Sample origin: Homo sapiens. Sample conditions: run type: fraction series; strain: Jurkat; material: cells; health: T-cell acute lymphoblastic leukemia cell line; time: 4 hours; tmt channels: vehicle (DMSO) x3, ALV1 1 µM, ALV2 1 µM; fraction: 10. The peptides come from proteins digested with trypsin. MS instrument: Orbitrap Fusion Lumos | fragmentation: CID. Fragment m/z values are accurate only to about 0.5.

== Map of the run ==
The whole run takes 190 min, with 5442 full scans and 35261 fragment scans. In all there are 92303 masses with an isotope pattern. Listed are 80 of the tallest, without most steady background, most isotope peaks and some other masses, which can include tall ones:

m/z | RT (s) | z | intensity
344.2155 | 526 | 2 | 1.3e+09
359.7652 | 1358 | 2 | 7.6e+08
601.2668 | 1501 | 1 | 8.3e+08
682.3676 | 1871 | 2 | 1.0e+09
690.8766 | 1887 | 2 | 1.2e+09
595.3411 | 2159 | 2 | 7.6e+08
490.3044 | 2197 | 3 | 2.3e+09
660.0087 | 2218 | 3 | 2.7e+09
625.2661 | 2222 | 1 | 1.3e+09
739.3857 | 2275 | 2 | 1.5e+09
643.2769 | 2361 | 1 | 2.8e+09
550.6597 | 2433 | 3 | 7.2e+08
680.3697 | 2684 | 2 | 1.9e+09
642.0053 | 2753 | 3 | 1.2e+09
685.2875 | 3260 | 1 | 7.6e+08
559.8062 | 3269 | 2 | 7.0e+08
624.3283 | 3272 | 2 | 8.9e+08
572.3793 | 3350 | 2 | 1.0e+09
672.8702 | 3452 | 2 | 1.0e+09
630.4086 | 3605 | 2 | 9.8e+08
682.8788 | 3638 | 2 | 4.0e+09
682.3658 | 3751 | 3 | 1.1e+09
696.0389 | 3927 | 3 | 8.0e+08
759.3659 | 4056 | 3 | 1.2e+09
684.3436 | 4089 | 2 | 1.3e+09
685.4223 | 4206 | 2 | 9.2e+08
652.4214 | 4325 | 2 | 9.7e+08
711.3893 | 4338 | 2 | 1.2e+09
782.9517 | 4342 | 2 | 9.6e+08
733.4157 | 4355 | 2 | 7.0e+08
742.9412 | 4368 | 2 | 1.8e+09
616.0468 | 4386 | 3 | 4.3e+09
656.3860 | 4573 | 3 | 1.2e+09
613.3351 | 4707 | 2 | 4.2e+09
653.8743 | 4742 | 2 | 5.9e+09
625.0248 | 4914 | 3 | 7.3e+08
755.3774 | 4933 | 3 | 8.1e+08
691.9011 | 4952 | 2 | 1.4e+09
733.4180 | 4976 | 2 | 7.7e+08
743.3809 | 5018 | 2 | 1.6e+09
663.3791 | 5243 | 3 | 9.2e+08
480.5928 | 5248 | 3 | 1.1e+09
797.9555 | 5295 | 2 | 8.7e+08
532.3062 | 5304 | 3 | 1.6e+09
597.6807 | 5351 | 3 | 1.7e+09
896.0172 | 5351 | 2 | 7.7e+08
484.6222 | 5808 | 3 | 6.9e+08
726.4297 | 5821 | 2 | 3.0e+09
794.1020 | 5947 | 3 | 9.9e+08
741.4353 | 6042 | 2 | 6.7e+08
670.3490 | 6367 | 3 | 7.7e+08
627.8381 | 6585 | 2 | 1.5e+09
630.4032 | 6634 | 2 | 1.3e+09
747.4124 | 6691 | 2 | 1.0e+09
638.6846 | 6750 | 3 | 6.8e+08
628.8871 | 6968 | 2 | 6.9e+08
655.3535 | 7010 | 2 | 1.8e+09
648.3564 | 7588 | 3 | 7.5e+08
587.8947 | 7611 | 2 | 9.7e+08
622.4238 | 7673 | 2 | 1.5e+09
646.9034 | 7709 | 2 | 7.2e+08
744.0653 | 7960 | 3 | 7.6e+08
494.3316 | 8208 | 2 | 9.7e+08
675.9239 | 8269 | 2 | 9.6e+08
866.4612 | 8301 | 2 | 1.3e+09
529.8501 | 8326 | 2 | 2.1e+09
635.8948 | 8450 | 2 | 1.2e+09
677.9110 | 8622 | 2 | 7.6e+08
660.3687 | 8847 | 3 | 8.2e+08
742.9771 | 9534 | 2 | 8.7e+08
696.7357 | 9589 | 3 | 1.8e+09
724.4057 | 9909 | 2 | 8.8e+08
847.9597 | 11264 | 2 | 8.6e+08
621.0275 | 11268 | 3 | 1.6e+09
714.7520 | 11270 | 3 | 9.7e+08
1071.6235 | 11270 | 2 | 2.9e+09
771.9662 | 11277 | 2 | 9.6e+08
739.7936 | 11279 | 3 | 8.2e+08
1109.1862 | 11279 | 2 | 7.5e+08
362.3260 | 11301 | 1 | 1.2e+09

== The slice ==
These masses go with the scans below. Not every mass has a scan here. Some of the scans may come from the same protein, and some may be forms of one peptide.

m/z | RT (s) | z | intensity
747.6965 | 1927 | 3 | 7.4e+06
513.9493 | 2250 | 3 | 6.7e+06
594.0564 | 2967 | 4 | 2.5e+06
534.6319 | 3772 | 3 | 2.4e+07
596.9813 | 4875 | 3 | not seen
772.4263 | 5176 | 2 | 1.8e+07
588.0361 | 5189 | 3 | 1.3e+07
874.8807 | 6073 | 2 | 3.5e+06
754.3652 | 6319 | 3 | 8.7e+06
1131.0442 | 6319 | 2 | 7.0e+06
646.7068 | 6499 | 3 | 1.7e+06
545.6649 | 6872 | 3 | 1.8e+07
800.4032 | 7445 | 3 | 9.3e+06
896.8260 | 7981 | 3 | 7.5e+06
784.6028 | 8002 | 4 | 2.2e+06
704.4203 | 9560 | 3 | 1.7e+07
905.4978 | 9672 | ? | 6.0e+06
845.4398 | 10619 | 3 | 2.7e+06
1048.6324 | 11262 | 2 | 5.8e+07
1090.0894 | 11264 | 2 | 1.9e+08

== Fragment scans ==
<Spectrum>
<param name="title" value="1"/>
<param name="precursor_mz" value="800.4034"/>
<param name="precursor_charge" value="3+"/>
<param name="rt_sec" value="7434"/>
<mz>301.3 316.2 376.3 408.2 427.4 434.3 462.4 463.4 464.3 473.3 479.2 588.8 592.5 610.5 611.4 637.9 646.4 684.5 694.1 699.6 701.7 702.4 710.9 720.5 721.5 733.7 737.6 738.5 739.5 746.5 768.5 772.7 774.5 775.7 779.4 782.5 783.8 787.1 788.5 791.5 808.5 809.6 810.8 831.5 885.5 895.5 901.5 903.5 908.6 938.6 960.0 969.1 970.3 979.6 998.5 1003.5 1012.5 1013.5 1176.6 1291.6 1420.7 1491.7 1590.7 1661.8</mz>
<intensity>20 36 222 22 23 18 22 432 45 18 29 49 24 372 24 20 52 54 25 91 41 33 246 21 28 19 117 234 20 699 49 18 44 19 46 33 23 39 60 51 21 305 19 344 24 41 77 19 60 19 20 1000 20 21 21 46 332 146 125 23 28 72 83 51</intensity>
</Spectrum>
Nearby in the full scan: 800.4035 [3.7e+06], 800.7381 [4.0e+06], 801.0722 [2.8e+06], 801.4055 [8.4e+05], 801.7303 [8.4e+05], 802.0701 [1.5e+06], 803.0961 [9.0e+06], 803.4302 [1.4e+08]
Match: [TMT6plex]-AYGYNSQYDEAVAQFSK[TMT6plex]
Chance of being right: 0.99
Source protein: Nuclear autoantigenic sperm protein (NASP, P49321)
Peaks accounted for:
746.5 → b11(2+)
463.4 → y2
610.5 → y3
831.5 → b13(2+)
1012.5 → b16(2+)
809.6 → y5
710.9 → b10(2+)
738.5 → y4
376.3 → y1
1176.6 → b8
737.6 → b11-18(2+)
1590.7 → b12
1491.7 → b11
908.6 → y6
684.5 → b4
646.4 → b9(2+)
791.5 → y5-18
1661.8 → b13
588.8 → b8(2+)
1003.5 → b16-18(2+)
895.5 → b14(2+)
787.1 → b12-18(2+)
721.5 → y4-17
1420.7 → b10
694.1 → y10(2+)
885.5 → b6
592.5 → y3-18
611.4 → y3 isotope
1291.6 → b9
720.5 → y4-18
979.6 → y7
739.5 → y4 isotope
301.3 → b1
810.8 → y5 isotope

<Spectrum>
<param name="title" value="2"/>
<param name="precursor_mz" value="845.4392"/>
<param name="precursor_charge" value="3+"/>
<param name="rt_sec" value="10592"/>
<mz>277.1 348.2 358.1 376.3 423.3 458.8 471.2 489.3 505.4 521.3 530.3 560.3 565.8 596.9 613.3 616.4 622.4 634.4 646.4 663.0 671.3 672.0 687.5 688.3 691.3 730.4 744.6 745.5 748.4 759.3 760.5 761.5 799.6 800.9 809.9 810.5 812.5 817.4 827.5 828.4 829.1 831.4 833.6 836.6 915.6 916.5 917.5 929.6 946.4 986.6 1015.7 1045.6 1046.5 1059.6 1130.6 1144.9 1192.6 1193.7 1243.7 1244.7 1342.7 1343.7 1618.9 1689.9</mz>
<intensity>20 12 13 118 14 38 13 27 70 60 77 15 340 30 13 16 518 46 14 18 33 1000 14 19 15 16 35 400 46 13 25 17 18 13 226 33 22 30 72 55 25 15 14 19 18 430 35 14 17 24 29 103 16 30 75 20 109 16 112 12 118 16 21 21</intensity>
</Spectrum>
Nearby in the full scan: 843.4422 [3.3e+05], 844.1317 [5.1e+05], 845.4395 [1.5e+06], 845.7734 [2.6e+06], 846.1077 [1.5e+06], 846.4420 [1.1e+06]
Match: [TMT6plex]-AEDNADTLALVFEAPNQ[Deamidated]EK[TMT6plex]
Chance of being right: 0.85
Other contenders: [TMT6plex]-AEDNADTLALVFEAPN[Deamidated]QEK[TMT6plex] (prob. 0.15)
Source protein: Proliferating cell nuclear antigen (PCNA, P12004)
Peaks accounted for (first sequence):
672.0 → b11(2+)
622.4 → b10(2+)
916.5 → y6
745.5 → b12(2+)
565.8 → b9(2+)
809.9 → b13(2+)
376.3 → y1
1342.7 → b11
1243.7 → b10
1192.6 → y8
1045.6 → y7
530.3 → b8(2+)
1130.6 → b9
505.4 → y2
748.4 → y4
634.4 → y3
458.8 → y6(2+)
917.5 → y6 isotope
1059.6 → b8
596.9 → y8(2+)
817.4 → a6
1015.7 → b17(2+)
986.6 → y16-18(2+)
1618.9 → b13
946.4 → b7
1343.7 → b11 isotope
1046.5 → y7 isotope
1193.7 → y8 isotope
1244.7 → b10 isotope

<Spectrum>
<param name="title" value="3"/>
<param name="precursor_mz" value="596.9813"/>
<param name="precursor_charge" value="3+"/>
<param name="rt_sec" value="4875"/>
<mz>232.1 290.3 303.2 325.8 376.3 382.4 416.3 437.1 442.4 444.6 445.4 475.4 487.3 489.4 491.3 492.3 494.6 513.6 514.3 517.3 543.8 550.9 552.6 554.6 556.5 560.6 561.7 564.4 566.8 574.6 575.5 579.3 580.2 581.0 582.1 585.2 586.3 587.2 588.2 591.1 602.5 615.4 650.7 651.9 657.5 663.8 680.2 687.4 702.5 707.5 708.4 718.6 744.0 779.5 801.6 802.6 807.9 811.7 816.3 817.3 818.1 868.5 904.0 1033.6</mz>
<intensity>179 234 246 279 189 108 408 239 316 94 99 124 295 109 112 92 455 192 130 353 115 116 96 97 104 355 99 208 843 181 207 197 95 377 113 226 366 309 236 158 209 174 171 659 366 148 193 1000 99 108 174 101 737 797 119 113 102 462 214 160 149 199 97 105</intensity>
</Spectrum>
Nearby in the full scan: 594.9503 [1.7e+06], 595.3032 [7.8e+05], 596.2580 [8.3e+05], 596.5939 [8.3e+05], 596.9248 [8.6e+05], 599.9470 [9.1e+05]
Match: [TMT6plex]-QDGSESEAVAVALAGR
Chance of being right: 0.99
Source protein: Rho GTPase-activating protein 45 (ARHGAP45, Q92619)
Peaks accounted for:
687.4 → b12(2+)
566.8 → b9(2+)
779.5 → b14(2+)
744.0 → b13(2+)
651.9 → b11(2+)
416.3 → y4
657.5 → y7
586.3 → y6
517.3 → b8(2+)
487.3 → y5
303.2 → y3
816.3 → b6-17
602.5 → b10(2+)
232.1 → y2
591.1 → parent-18(3+)
807.9 → b15(2+)
445.4 → a2

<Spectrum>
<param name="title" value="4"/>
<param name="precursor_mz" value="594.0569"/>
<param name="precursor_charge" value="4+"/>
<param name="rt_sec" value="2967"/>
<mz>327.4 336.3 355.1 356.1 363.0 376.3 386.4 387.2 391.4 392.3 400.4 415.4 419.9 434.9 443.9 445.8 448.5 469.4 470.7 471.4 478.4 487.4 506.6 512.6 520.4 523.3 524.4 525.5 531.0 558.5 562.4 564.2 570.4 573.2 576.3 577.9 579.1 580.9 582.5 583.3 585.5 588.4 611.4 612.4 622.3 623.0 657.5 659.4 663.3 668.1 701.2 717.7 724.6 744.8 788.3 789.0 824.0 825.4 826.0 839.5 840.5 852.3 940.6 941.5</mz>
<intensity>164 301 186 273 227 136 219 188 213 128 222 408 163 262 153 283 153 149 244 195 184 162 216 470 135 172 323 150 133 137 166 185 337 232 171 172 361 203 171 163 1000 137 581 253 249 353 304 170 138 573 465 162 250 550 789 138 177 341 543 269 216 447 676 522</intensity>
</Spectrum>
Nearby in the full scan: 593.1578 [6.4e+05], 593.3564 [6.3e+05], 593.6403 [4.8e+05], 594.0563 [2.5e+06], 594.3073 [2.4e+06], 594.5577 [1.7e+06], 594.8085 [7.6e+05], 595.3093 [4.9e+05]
Match: K[TMT6plex]PTDGASSSNC[Carbamidomethyl]VTDISHLVR
Chance of being right: 0.90
Source protein: Nuclear autoantigenic sperm protein (NASP, P49321)
Peaks accounted for:
788.3 → y14(2+)
940.6 → y8
611.4 → y5
668.1 → b11(2+)
744.8 → y13(2+)
941.5 → y8 isotope
701.2 → y12(2+)
852.3 → y16(2+)
825.4 → b14(2+)
524.4 → y4
657.5 → y11(2+)
336.3 → b4(2+)
839.5 → y7
612.4 → y5 isotope
724.6 → y6
400.4 → b6(2+)
487.4 → b8(2+)
717.7 → b12(2+)
443.9 → b7(2+)
525.5 → y4 isotope
531.0 → b9(2+)

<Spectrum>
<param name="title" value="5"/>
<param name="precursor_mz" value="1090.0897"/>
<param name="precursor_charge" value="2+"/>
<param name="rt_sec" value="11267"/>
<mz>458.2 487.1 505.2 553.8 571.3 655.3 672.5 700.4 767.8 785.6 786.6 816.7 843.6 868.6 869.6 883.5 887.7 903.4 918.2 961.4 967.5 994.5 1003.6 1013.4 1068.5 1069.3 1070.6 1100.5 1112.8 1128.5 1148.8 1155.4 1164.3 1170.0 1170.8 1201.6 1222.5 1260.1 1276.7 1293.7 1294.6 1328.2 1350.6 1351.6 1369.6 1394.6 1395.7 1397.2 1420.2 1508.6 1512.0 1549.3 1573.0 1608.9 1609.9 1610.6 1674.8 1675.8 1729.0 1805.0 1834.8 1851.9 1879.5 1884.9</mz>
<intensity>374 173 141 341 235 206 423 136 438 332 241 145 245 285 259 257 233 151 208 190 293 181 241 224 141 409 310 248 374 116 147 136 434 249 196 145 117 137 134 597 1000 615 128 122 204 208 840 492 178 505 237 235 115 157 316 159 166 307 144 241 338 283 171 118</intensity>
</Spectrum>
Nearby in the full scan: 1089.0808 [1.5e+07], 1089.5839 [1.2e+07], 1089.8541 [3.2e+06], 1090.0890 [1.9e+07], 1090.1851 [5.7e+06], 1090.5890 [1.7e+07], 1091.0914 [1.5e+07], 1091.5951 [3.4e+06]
Match: [TMT6plex]-VELTITPDFQWDEK[TMT6plex]
Chance of being right: 0.55
Source protein: U5 small nuclear ribonucleoprotein 200 kDa helicase (SNRNP200, O75643), if the peptide is right
Peaks accounted for:
1293.7 → y8
672.5 → b4
458.2 → b2
785.6 → b5
868.6 → b6-18
571.3 → b3
1394.6 → y9
1674.8 → b12
1608.9 → y11
505.2 → y2
1276.7 → y8-17

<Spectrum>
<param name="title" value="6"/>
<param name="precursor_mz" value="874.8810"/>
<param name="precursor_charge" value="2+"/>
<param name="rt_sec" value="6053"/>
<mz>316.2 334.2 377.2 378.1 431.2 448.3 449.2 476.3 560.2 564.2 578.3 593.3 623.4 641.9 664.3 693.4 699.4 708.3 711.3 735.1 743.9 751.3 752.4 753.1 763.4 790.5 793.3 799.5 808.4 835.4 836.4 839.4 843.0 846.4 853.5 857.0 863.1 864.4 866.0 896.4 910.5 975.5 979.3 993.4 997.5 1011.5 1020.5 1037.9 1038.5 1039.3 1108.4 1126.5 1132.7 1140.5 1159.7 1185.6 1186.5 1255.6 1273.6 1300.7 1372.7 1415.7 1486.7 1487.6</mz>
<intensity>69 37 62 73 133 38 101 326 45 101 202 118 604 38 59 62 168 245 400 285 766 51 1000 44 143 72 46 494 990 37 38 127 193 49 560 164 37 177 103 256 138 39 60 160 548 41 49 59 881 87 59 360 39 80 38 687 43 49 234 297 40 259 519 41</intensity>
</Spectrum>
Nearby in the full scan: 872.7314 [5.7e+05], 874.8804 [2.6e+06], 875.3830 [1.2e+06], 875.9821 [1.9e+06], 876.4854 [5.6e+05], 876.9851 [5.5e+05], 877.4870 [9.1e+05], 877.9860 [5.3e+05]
Match: [TMT6plex]-M[Oxidation]VFETGQFDDAED
Chance of being right: 0.99
Source protein: Coordinator of PRMT5 and differentiation stimulator (COPRS, Q9NQ92)
Peaks accounted for:
752.4 → b4
1038.5 → b7
1185.6 → b8
623.4 → b3
853.5 → b5
997.5 → y9
1486.7 → b11
711.3 → y6
1126.5 → y10
476.3 → b2
1300.7 → b9
1415.7 → b10
896.4 → y8
1273.6 → y11
910.5 → b6
431.2 → y4-18
839.4 → y7
866.0 → parent-18(2+)
564.2 → y5
449.2 → y4
316.2 → y3-18
693.4 → y6-18
377.2 → b1
1108.4 → y10-18
1020.5 → b7-18
1255.6 → y11-18
1186.5 → b8 isotope
1487.6 → b11 isotope
1372.7 → y12
836.4 → b5-17
448.3 → a2
334.2 → y3
835.4 → b5-18

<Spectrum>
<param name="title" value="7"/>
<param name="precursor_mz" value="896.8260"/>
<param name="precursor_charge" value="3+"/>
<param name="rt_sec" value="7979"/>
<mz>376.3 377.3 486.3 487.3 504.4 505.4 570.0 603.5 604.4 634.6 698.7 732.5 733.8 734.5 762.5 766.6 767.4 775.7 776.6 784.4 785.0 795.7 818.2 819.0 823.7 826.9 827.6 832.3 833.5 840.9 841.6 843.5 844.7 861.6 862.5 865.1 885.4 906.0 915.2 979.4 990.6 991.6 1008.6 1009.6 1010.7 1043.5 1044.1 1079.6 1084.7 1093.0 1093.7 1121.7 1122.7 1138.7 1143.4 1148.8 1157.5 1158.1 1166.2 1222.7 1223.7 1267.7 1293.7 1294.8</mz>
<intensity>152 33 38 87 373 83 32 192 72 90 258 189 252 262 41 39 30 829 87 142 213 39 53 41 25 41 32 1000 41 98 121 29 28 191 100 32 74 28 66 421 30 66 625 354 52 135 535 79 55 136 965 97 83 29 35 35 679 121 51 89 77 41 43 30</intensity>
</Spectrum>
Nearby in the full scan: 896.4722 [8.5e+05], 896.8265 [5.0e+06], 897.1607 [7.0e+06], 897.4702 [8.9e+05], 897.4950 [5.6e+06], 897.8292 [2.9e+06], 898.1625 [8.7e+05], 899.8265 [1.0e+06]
Match: [TMT6plex]-HLTTLTNQEQATIFEEVQK[TMT6plex]
Chance of being right: 0.99
Source protein: TBC1 domain family member 1 (TBC1D1, Q86TI0)
Peaks accounted for:
775.7 → b12-18(2+) or y11(2+)
1157.5 → b18(2+)
1008.6 → y6
979.4 → b15(2+)
504.4 → y2
1009.6 → y6 isotope
698.7 → b10(2+)
733.8 → b11(2+)
603.5 → y3
861.6 → y5
732.5 → y4
376.3 → y1
784.4 → b12(2+)
1093.0 → b17(2+)
1043.5 → b16(2+)
862.5 → y5 isotope
840.9 → b13(2+)
1121.7 → y7
634.6 → b9(2+)
1222.7 → y8
487.3 → y2-17
1122.7 → y7 isotope
505.4 → y2 isotope
1223.7 → y8 isotope
604.4 → y3 isotope
991.6 → y6-17
1010.7 → b7
1293.7 → y9
1267.7 → b9
795.7 → b5
377.3 → y1 isotope
570.0 → b8(2+)
1294.8 → y9 isotope
990.6 → y6-18
843.5 → y5-18
1138.7 → b8

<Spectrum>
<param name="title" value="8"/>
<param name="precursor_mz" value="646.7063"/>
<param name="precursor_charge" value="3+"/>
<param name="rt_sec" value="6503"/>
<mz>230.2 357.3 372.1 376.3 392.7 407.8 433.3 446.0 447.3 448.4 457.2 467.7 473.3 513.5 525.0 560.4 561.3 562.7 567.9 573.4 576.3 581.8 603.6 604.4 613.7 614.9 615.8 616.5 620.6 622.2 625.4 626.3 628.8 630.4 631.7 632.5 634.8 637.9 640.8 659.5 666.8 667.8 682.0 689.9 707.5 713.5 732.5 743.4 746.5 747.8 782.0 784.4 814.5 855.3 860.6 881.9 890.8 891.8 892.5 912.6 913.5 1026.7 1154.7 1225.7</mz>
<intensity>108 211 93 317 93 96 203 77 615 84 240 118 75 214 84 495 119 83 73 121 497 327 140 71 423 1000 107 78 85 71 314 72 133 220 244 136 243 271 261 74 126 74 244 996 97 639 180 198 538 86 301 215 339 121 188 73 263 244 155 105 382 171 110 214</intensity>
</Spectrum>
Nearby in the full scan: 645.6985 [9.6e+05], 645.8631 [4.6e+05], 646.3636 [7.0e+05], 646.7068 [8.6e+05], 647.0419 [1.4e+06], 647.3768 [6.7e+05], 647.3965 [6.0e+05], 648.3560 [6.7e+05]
Match: [TMT6plex]-VDEAVAVLQAHQ[Deamidated]AK[TMT6plex]
Chance of being right: 0.99
Source protein: Polyadenylate-binding protein 1 (PABPC1, P11940) (or a close relative)
Peaks accounted for:
713.5 → y4
447.3 → y2
746.5 → b12(2+)
576.3 → y3
613.7 → b10(2+)
913.5 → b7
814.5 → b6
376.3 → y1
782.0 → b13(2+)
640.8 → parent-18(3+)
682.0 → b11(2+)
784.4 → y5
513.5 → y7(2+)
1225.7 → b10
357.3 → y4(2+)
743.4 → b5
1026.7 → b8
573.4 → b3
1154.7 → b9
912.6 → y6
392.7 → y5(2+)
448.4 → y2 isotope
616.5 → a4

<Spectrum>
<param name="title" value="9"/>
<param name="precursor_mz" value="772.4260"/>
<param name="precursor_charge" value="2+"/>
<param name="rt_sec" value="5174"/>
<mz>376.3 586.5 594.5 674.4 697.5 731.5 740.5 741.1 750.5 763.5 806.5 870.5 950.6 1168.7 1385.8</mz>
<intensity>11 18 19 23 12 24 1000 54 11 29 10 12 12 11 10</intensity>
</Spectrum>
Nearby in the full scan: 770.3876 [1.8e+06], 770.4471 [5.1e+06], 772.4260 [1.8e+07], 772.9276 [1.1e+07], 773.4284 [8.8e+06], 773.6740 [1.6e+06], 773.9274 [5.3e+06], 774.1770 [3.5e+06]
Match: [TMT6plex]-TTLEM[Oxidation]EFAK[TMT6plex]
Chance of being right: 0.90
Source protein: Rho GTPase-activating protein 45 (ARHGAP45, Q92619)
Peaks accounted for:
763.5 → parent-18(2+)
674.4 → b4
594.5 → y3
870.5 → y5
950.6 → b6
1168.7 → b8
376.3 → y1

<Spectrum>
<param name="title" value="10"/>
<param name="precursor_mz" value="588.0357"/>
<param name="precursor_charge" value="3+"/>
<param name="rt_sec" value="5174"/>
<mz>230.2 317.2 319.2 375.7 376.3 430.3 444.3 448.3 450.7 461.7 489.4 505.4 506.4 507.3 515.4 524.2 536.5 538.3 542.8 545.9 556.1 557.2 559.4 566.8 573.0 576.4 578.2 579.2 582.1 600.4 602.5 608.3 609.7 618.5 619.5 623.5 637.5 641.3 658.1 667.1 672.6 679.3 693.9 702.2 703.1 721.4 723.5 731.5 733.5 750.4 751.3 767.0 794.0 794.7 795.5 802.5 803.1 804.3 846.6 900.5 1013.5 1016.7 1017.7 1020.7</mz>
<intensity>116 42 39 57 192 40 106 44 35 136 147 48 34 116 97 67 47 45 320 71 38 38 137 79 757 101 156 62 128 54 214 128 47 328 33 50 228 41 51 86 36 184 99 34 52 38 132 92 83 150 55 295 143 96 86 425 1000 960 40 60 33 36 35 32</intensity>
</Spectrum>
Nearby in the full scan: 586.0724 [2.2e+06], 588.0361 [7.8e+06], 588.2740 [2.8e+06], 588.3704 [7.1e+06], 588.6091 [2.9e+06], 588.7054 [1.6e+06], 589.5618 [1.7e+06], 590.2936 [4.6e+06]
Match: [TMT6plex]-SIEIK[TMT6plex]DELK[TMT6plex]
Chance of being right: 0.99
Source protein: UPF0461 protein C5orf24 (C5orf24, Q7Z6I8)
Peaks accounted for:
573.0 → b6(2+)
618.5 → y3
637.5 → b7(2+)
602.5 → y6(2+)
376.3 → y1
489.4 → y2
559.4 → b3
723.5 → y8(2+)
582.1 → parent-18(3+)
693.9 → b8(2+)
515.4 → b5(2+)
667.1 → y7(2+)
733.5 → y4
545.9 → y5(2+)
600.4 → y3-18
317.2 → b1
430.3 → b2
672.6 → b4
619.5 → y3 isotope

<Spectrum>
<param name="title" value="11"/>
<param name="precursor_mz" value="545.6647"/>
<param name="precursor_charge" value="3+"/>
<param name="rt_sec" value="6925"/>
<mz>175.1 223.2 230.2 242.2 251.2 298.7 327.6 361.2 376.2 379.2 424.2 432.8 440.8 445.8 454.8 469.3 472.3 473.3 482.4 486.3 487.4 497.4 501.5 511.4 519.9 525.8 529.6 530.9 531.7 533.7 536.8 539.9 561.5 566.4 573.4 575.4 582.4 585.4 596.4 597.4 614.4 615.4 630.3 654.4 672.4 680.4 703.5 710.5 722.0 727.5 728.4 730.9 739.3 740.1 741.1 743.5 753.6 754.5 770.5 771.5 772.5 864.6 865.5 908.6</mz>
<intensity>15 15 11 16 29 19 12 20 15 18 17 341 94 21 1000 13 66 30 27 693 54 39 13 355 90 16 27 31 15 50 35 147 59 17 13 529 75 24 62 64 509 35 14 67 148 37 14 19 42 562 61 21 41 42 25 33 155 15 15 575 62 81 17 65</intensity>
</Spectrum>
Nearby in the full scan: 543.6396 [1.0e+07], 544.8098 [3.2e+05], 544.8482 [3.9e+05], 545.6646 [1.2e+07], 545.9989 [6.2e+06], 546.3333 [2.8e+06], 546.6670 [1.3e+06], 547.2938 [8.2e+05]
Match: [TMT6plex]-LELSVHLQPITR
Chance of being right: 0.99
Source protein: U5 small nuclear ribonucleoprotein 200 kDa helicase (SNRNP200, O75643)
Peaks accounted for:
454.8 → b6(2+)
486.3 → y4
771.5 → b5
727.5 → y6
575.4 → b8(2+)
614.4 → y5
511.4 → b7(2+)
432.8 → y7(2+)
753.6 → b5-18
672.4 → b4
539.9 → parent-18(3+)
864.6 → y7
582.4 → y10(2+)
654.4 → b4-18
472.3 → b2
908.6 → b6
597.4 → y5-17
772.5 → b5 isotope
596.4 → y5-18
728.4 → y6 isotope
487.4 → y4 isotope
722.0 → b11-18(2+)
680.4 → b10(2+)
615.4 → y5 isotope
743.5 → a5
482.4 → y8(2+)
585.4 → b3
445.8 → b6-18(2+)
730.9 → b11(2+)
865.5 → y7 isotope
754.5 → b5-18 isotope

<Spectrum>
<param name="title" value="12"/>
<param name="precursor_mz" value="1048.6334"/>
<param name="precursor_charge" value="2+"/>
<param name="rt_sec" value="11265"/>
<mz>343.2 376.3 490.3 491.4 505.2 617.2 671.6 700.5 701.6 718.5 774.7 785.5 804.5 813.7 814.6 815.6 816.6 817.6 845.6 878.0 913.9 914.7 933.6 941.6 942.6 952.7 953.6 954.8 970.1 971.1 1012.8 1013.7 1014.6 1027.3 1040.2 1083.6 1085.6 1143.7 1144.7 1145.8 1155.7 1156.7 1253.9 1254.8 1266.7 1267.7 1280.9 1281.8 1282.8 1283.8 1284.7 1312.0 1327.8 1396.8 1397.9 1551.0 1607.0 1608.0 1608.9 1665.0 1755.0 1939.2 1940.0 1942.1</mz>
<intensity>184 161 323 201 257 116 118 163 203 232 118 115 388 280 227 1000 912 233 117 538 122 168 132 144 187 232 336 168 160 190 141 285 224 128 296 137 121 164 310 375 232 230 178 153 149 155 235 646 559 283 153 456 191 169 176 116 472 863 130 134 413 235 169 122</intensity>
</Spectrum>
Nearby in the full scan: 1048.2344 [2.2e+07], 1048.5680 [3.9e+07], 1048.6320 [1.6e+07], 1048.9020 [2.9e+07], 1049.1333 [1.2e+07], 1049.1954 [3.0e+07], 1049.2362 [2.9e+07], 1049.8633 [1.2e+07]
Match: [TMT6plex]-LFPLIQAMHPTLAGK[TMT6plex] as its M+1 isotope
Chance of being right: 0.85
Other contenders: [TMT6plex]-LFPLIQ[Deamidated]AMHPTLAGK[TMT6plex] (prob. 0.10)
Source protein: Polyadenylate-binding protein 1 (PABPC1, P11940) (or a close relative)
Peaks accounted for (first sequence):
815.6 → y6
1282.8 → y10
490.3 → b2
1283.8 → y10 isotope
813.7 → b5
1280.9 → b9
718.5 → y5
952.7 → y7
701.6 → y5-17
343.2 → b1
1143.7 → b8
700.5 → b4
376.3 → y1
941.6 → b6
1012.8 → b7
1083.6 → y8
785.5 → a5

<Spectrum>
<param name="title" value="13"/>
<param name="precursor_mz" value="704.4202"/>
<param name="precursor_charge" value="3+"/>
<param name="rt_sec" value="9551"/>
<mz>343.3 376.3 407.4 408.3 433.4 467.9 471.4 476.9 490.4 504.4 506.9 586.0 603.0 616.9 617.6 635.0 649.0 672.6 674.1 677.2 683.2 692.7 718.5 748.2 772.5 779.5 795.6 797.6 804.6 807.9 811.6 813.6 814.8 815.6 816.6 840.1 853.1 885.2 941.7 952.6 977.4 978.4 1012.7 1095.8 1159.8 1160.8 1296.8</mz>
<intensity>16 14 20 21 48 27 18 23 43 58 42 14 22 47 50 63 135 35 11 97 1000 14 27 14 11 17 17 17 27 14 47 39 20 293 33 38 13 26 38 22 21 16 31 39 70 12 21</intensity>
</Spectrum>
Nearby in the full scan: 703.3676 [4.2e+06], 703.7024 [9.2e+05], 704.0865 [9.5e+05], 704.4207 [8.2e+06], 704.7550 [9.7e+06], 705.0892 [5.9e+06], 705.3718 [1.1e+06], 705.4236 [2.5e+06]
Match: [TMT6plex]-LFPLIQAM[Oxidation]HPTLAGK[TMT6plex]
Chance of being right: 0.99
Source protein: Polyadenylate-binding protein 1 (PABPC1, P11940) (or a close relative)
Peaks accounted for:
815.6 → y6
649.0 → b9(2+)
1159.8 → b8
504.4 → y3
617.6 → y4
433.4 → y2
811.6 → y13(2+)
490.4 → b2
506.9 → b7(2+)
813.6 → b5
941.7 → b6
840.1 → b13(2+)
672.6 → a4
816.6 → y6 isotope
1012.7 → b7
804.6 → b12(2+)
718.5 → y5
467.9 → y7-18(2+)
885.2 → y14(2+)
476.9 → y7(2+)
952.6 → y7
408.3 → y6(2+)
1296.8 → b9
814.8 → b5 isotope
343.3 → b1
1160.8 → b8 isotope

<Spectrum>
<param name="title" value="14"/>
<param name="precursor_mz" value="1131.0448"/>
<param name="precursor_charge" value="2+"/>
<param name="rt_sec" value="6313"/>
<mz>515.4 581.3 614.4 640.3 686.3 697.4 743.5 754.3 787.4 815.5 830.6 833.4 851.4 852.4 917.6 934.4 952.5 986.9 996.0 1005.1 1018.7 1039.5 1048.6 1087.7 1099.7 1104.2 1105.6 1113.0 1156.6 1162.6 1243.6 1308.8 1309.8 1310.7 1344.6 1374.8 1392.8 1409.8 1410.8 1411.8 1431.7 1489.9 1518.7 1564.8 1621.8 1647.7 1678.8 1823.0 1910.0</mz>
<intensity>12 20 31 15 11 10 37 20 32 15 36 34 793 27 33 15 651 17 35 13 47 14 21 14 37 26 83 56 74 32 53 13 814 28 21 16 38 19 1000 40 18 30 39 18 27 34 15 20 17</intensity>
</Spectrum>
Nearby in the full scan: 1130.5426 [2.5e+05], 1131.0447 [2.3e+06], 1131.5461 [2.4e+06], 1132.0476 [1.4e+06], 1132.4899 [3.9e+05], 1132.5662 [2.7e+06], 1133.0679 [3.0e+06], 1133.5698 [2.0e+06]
Match: [TMT6plex]-ATLVESSTSGFTPGGGGSSVSM[Oxidation]
Chance of being right: 0.99
Source protein: Nuclear autoantigenic sperm protein (NASP, P49321)
Peaks accounted for:
1410.8 → b12
1309.8 → b11
851.4 → y10
952.5 → y11
1105.6 → b9
1156.6 → y13
1243.6 → y14
1018.7 → b8
1411.8 → b12 isotope
1518.7 → y17
1392.8 → b12-18
1099.7 → y12
743.5 → b5
830.6 → b6
1647.7 → y18
833.4 → y10-18
917.6 → b7
1162.6 → b10
614.4 → b4
1489.9 → b13-18
1310.7 → b11 isotope
852.4 → y10 isotope
1621.8 → b15
1344.6 → y15
1823.0 → b18
754.3 → y9
1564.8 → b14
1910.0 → b19
1678.8 → b16
640.3 → y7
934.4 → y11-18
1087.7 → b9-18
515.4 → b3
697.4 → y8

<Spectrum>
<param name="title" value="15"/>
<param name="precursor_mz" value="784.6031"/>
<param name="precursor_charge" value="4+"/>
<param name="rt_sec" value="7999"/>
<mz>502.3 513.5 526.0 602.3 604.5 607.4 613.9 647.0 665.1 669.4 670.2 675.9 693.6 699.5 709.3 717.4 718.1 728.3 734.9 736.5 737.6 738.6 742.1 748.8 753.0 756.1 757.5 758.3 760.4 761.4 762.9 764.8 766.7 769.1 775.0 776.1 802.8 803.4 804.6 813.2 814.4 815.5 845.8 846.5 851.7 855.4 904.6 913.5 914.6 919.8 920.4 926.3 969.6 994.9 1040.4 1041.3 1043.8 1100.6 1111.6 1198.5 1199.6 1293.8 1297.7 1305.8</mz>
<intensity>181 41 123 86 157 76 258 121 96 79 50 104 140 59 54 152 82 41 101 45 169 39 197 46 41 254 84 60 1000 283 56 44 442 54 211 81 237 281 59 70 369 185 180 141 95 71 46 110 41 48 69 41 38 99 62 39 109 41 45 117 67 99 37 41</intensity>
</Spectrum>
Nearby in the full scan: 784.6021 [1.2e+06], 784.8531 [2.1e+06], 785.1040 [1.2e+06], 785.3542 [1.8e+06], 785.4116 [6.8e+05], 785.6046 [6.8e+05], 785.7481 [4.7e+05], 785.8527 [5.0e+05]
Match: [TMT6plex]-DQEPDVHYDFEPHVSANAWS[Phospho]PVMR
Chance of being right: 0.90
Source protein: Rho GTPase-activating protein 45 (ARHGAP45, Q92619)
Peaks accounted for:
760.4 → parent-98(4+)
766.7 → y13(2+)
814.4 → b5
613.9 → b13(3+)
775.0 → y19(3+)
815.5 → b5 isotope
502.3 → y4
737.6 → b17(3+)
526.0 → b7(2+)
647.0 → b14(3+)
1198.5 → y10
913.5 → b6
1043.8 → y17(2+)
675.9 → b15(3+)
665.1 → b9(2+)
851.7 → b12(2+)
602.3 → b3
757.5 → y6-98 or y13-18(2+)
669.4 → y5
607.4 → b8(2+)
1040.4 → y8
699.5 → b4
904.6 → y15(2+)
1111.6 → y9
1100.6 → y10-98
914.6 → b6 isotope
1041.3 → y8 isotope
969.6 → b14(2+)
1297.7 → y11

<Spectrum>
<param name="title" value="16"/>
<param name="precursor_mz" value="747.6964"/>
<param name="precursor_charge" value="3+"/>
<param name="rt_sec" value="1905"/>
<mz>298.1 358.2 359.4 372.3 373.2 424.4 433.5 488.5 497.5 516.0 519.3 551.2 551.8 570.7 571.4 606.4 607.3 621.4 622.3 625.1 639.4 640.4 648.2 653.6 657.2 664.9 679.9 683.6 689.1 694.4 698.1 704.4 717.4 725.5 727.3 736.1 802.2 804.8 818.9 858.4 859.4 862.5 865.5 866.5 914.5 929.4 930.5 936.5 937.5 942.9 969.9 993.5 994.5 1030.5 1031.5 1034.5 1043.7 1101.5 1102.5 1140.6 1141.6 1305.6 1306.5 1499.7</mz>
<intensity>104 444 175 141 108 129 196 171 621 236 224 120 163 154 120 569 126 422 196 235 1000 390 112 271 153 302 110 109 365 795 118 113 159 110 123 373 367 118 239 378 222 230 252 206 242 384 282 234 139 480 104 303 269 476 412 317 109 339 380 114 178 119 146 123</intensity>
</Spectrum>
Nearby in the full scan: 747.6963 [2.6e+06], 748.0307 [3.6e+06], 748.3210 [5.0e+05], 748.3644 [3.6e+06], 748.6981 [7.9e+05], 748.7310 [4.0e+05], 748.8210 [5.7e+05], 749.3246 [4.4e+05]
Match: [TMT6plex]-GAPPSPEAGFATADHSSQER
Chance of being right: 0.99
Source protein: Coordinator of PRMT5 and differentiation stimulator (COPRS, Q9NQ92)
Peaks accounted for:
639.4 → b5
606.4 → b11(2+) or y5
942.9 → y18(2+)
1030.5 → y9
358.2 → b2
621.4 → b5-18
640.4 → b5 isotope
929.4 → y8
858.4 → y7
802.2 → y15(2+)
689.1 → y13(2+)
1101.5 → y10
993.5 → b9
930.5 → y8 isotope
653.6 → y12(2+)
865.5 → b7
516.0 → y9(2+)
625.1 → y11(2+)
936.5 → b8
519.3 → y4
859.4 → y7 isotope
622.3 → b5-18 isotope
657.2 → b12(2+)
372.3 → y6(2+)
937.5 → b8 isotope
551.2 → y10(2+)
1305.6 → y12
1140.6 → b10
679.9 → y13-18(2+)
683.6 → b13-18(2+)

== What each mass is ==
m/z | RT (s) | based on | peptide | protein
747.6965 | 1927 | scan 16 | [TMT6plex]-GAPPSPEAGFATADHSSQER | COPRS
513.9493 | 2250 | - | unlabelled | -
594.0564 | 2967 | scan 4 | K[TMT6plex]PTDGASSSNC[Carbamidomethyl]VTDISHLVR | NASP
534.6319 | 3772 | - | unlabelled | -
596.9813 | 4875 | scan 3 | [TMT6plex]-QDGSESEAVAVALAGR | ARHGAP45
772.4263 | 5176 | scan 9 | [TMT6plex]-TTLEM[Oxidation]EFAK[TMT6plex] | ARHGAP45
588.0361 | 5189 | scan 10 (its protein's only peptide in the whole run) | [TMT6plex]-SIEIK[TMT6plex]DELK[TMT6plex] | C5orf24 (rests on one peptide)
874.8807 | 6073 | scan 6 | [TMT6plex]-M[Oxidation]VFETGQFDDAED | COPRS
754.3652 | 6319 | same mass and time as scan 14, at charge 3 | [TMT6plex]-ATLVESSTSGFTPGGGGSSVSM[Oxidation] | NASP
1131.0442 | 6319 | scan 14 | [TMT6plex]-ATLVESSTSGFTPGGGGSSVSM[Oxidation] | NASP
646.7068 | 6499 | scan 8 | [TMT6plex]-VDEAVAVLQAHQ[Deamidated]AK[TMT6plex] | PABPC1 (or a close relative)
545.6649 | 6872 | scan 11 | [TMT6plex]-LELSVHLQPITR | SNRNP200
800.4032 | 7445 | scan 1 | [TMT6plex]-AYGYNSQYDEAVAQFSK[TMT6plex] | NASP
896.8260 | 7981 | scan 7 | [TMT6plex]-HLTTLTNQEQATIFEEVQK[TMT6plex] | TBC1D1
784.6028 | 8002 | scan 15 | [TMT6plex]-DQEPDVHYDFEPHVSANAWS[Phospho]PVMR | ARHGAP45
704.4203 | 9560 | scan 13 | [TMT6plex]-LFPLIQAM[Oxidation]HPTLAGK[TMT6plex] | PABPC1 (or a close relative)
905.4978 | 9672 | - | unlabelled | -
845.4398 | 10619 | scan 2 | [TMT6plex]-AEDNADTLALVFEAPNQ[Deamidated]EK[TMT6plex] (site uncertain) | PCNA
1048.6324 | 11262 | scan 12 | [TMT6plex]-LFPLIQAMHPTLAGK[TMT6plex] as its M+1 isotope | PABPC1 (or a close relative)
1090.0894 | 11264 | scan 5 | [TMT6plex]-VELTITPDFQWDEK[TMT6plex] (uncertain) | SNRNP200, if the peptide is right

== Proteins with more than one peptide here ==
- Scans 1, 4 and 14: 3 peptides of Nuclear autoantigenic sperm protein (NASP, P49321). These scans cover residues 593-609, 672-693 and 698-717 of its 788 residues.
- Scans 3, 9 and 15: 3 peptides of Rho GTPase-activating protein 45 (ARHGAP45, Q92619). These scans cover residues 307-315, 550-573 and 875-890 of its 1136 residues.
- Scans 6 and 16: 2 peptides of Coordinator of PRMT5 and differentiation stimulator (COPRS, Q9NQ92). These scans cover residues 27-46 and 172-184 of its 184 residues.
- Scans 8, 12 and 13: 2 peptides of Polyadenylate-binding protein 1 (PABPC1, P11940). These scans cover residues 566-580 and 607-620 of its 636 residues. Each could also come from a close relative.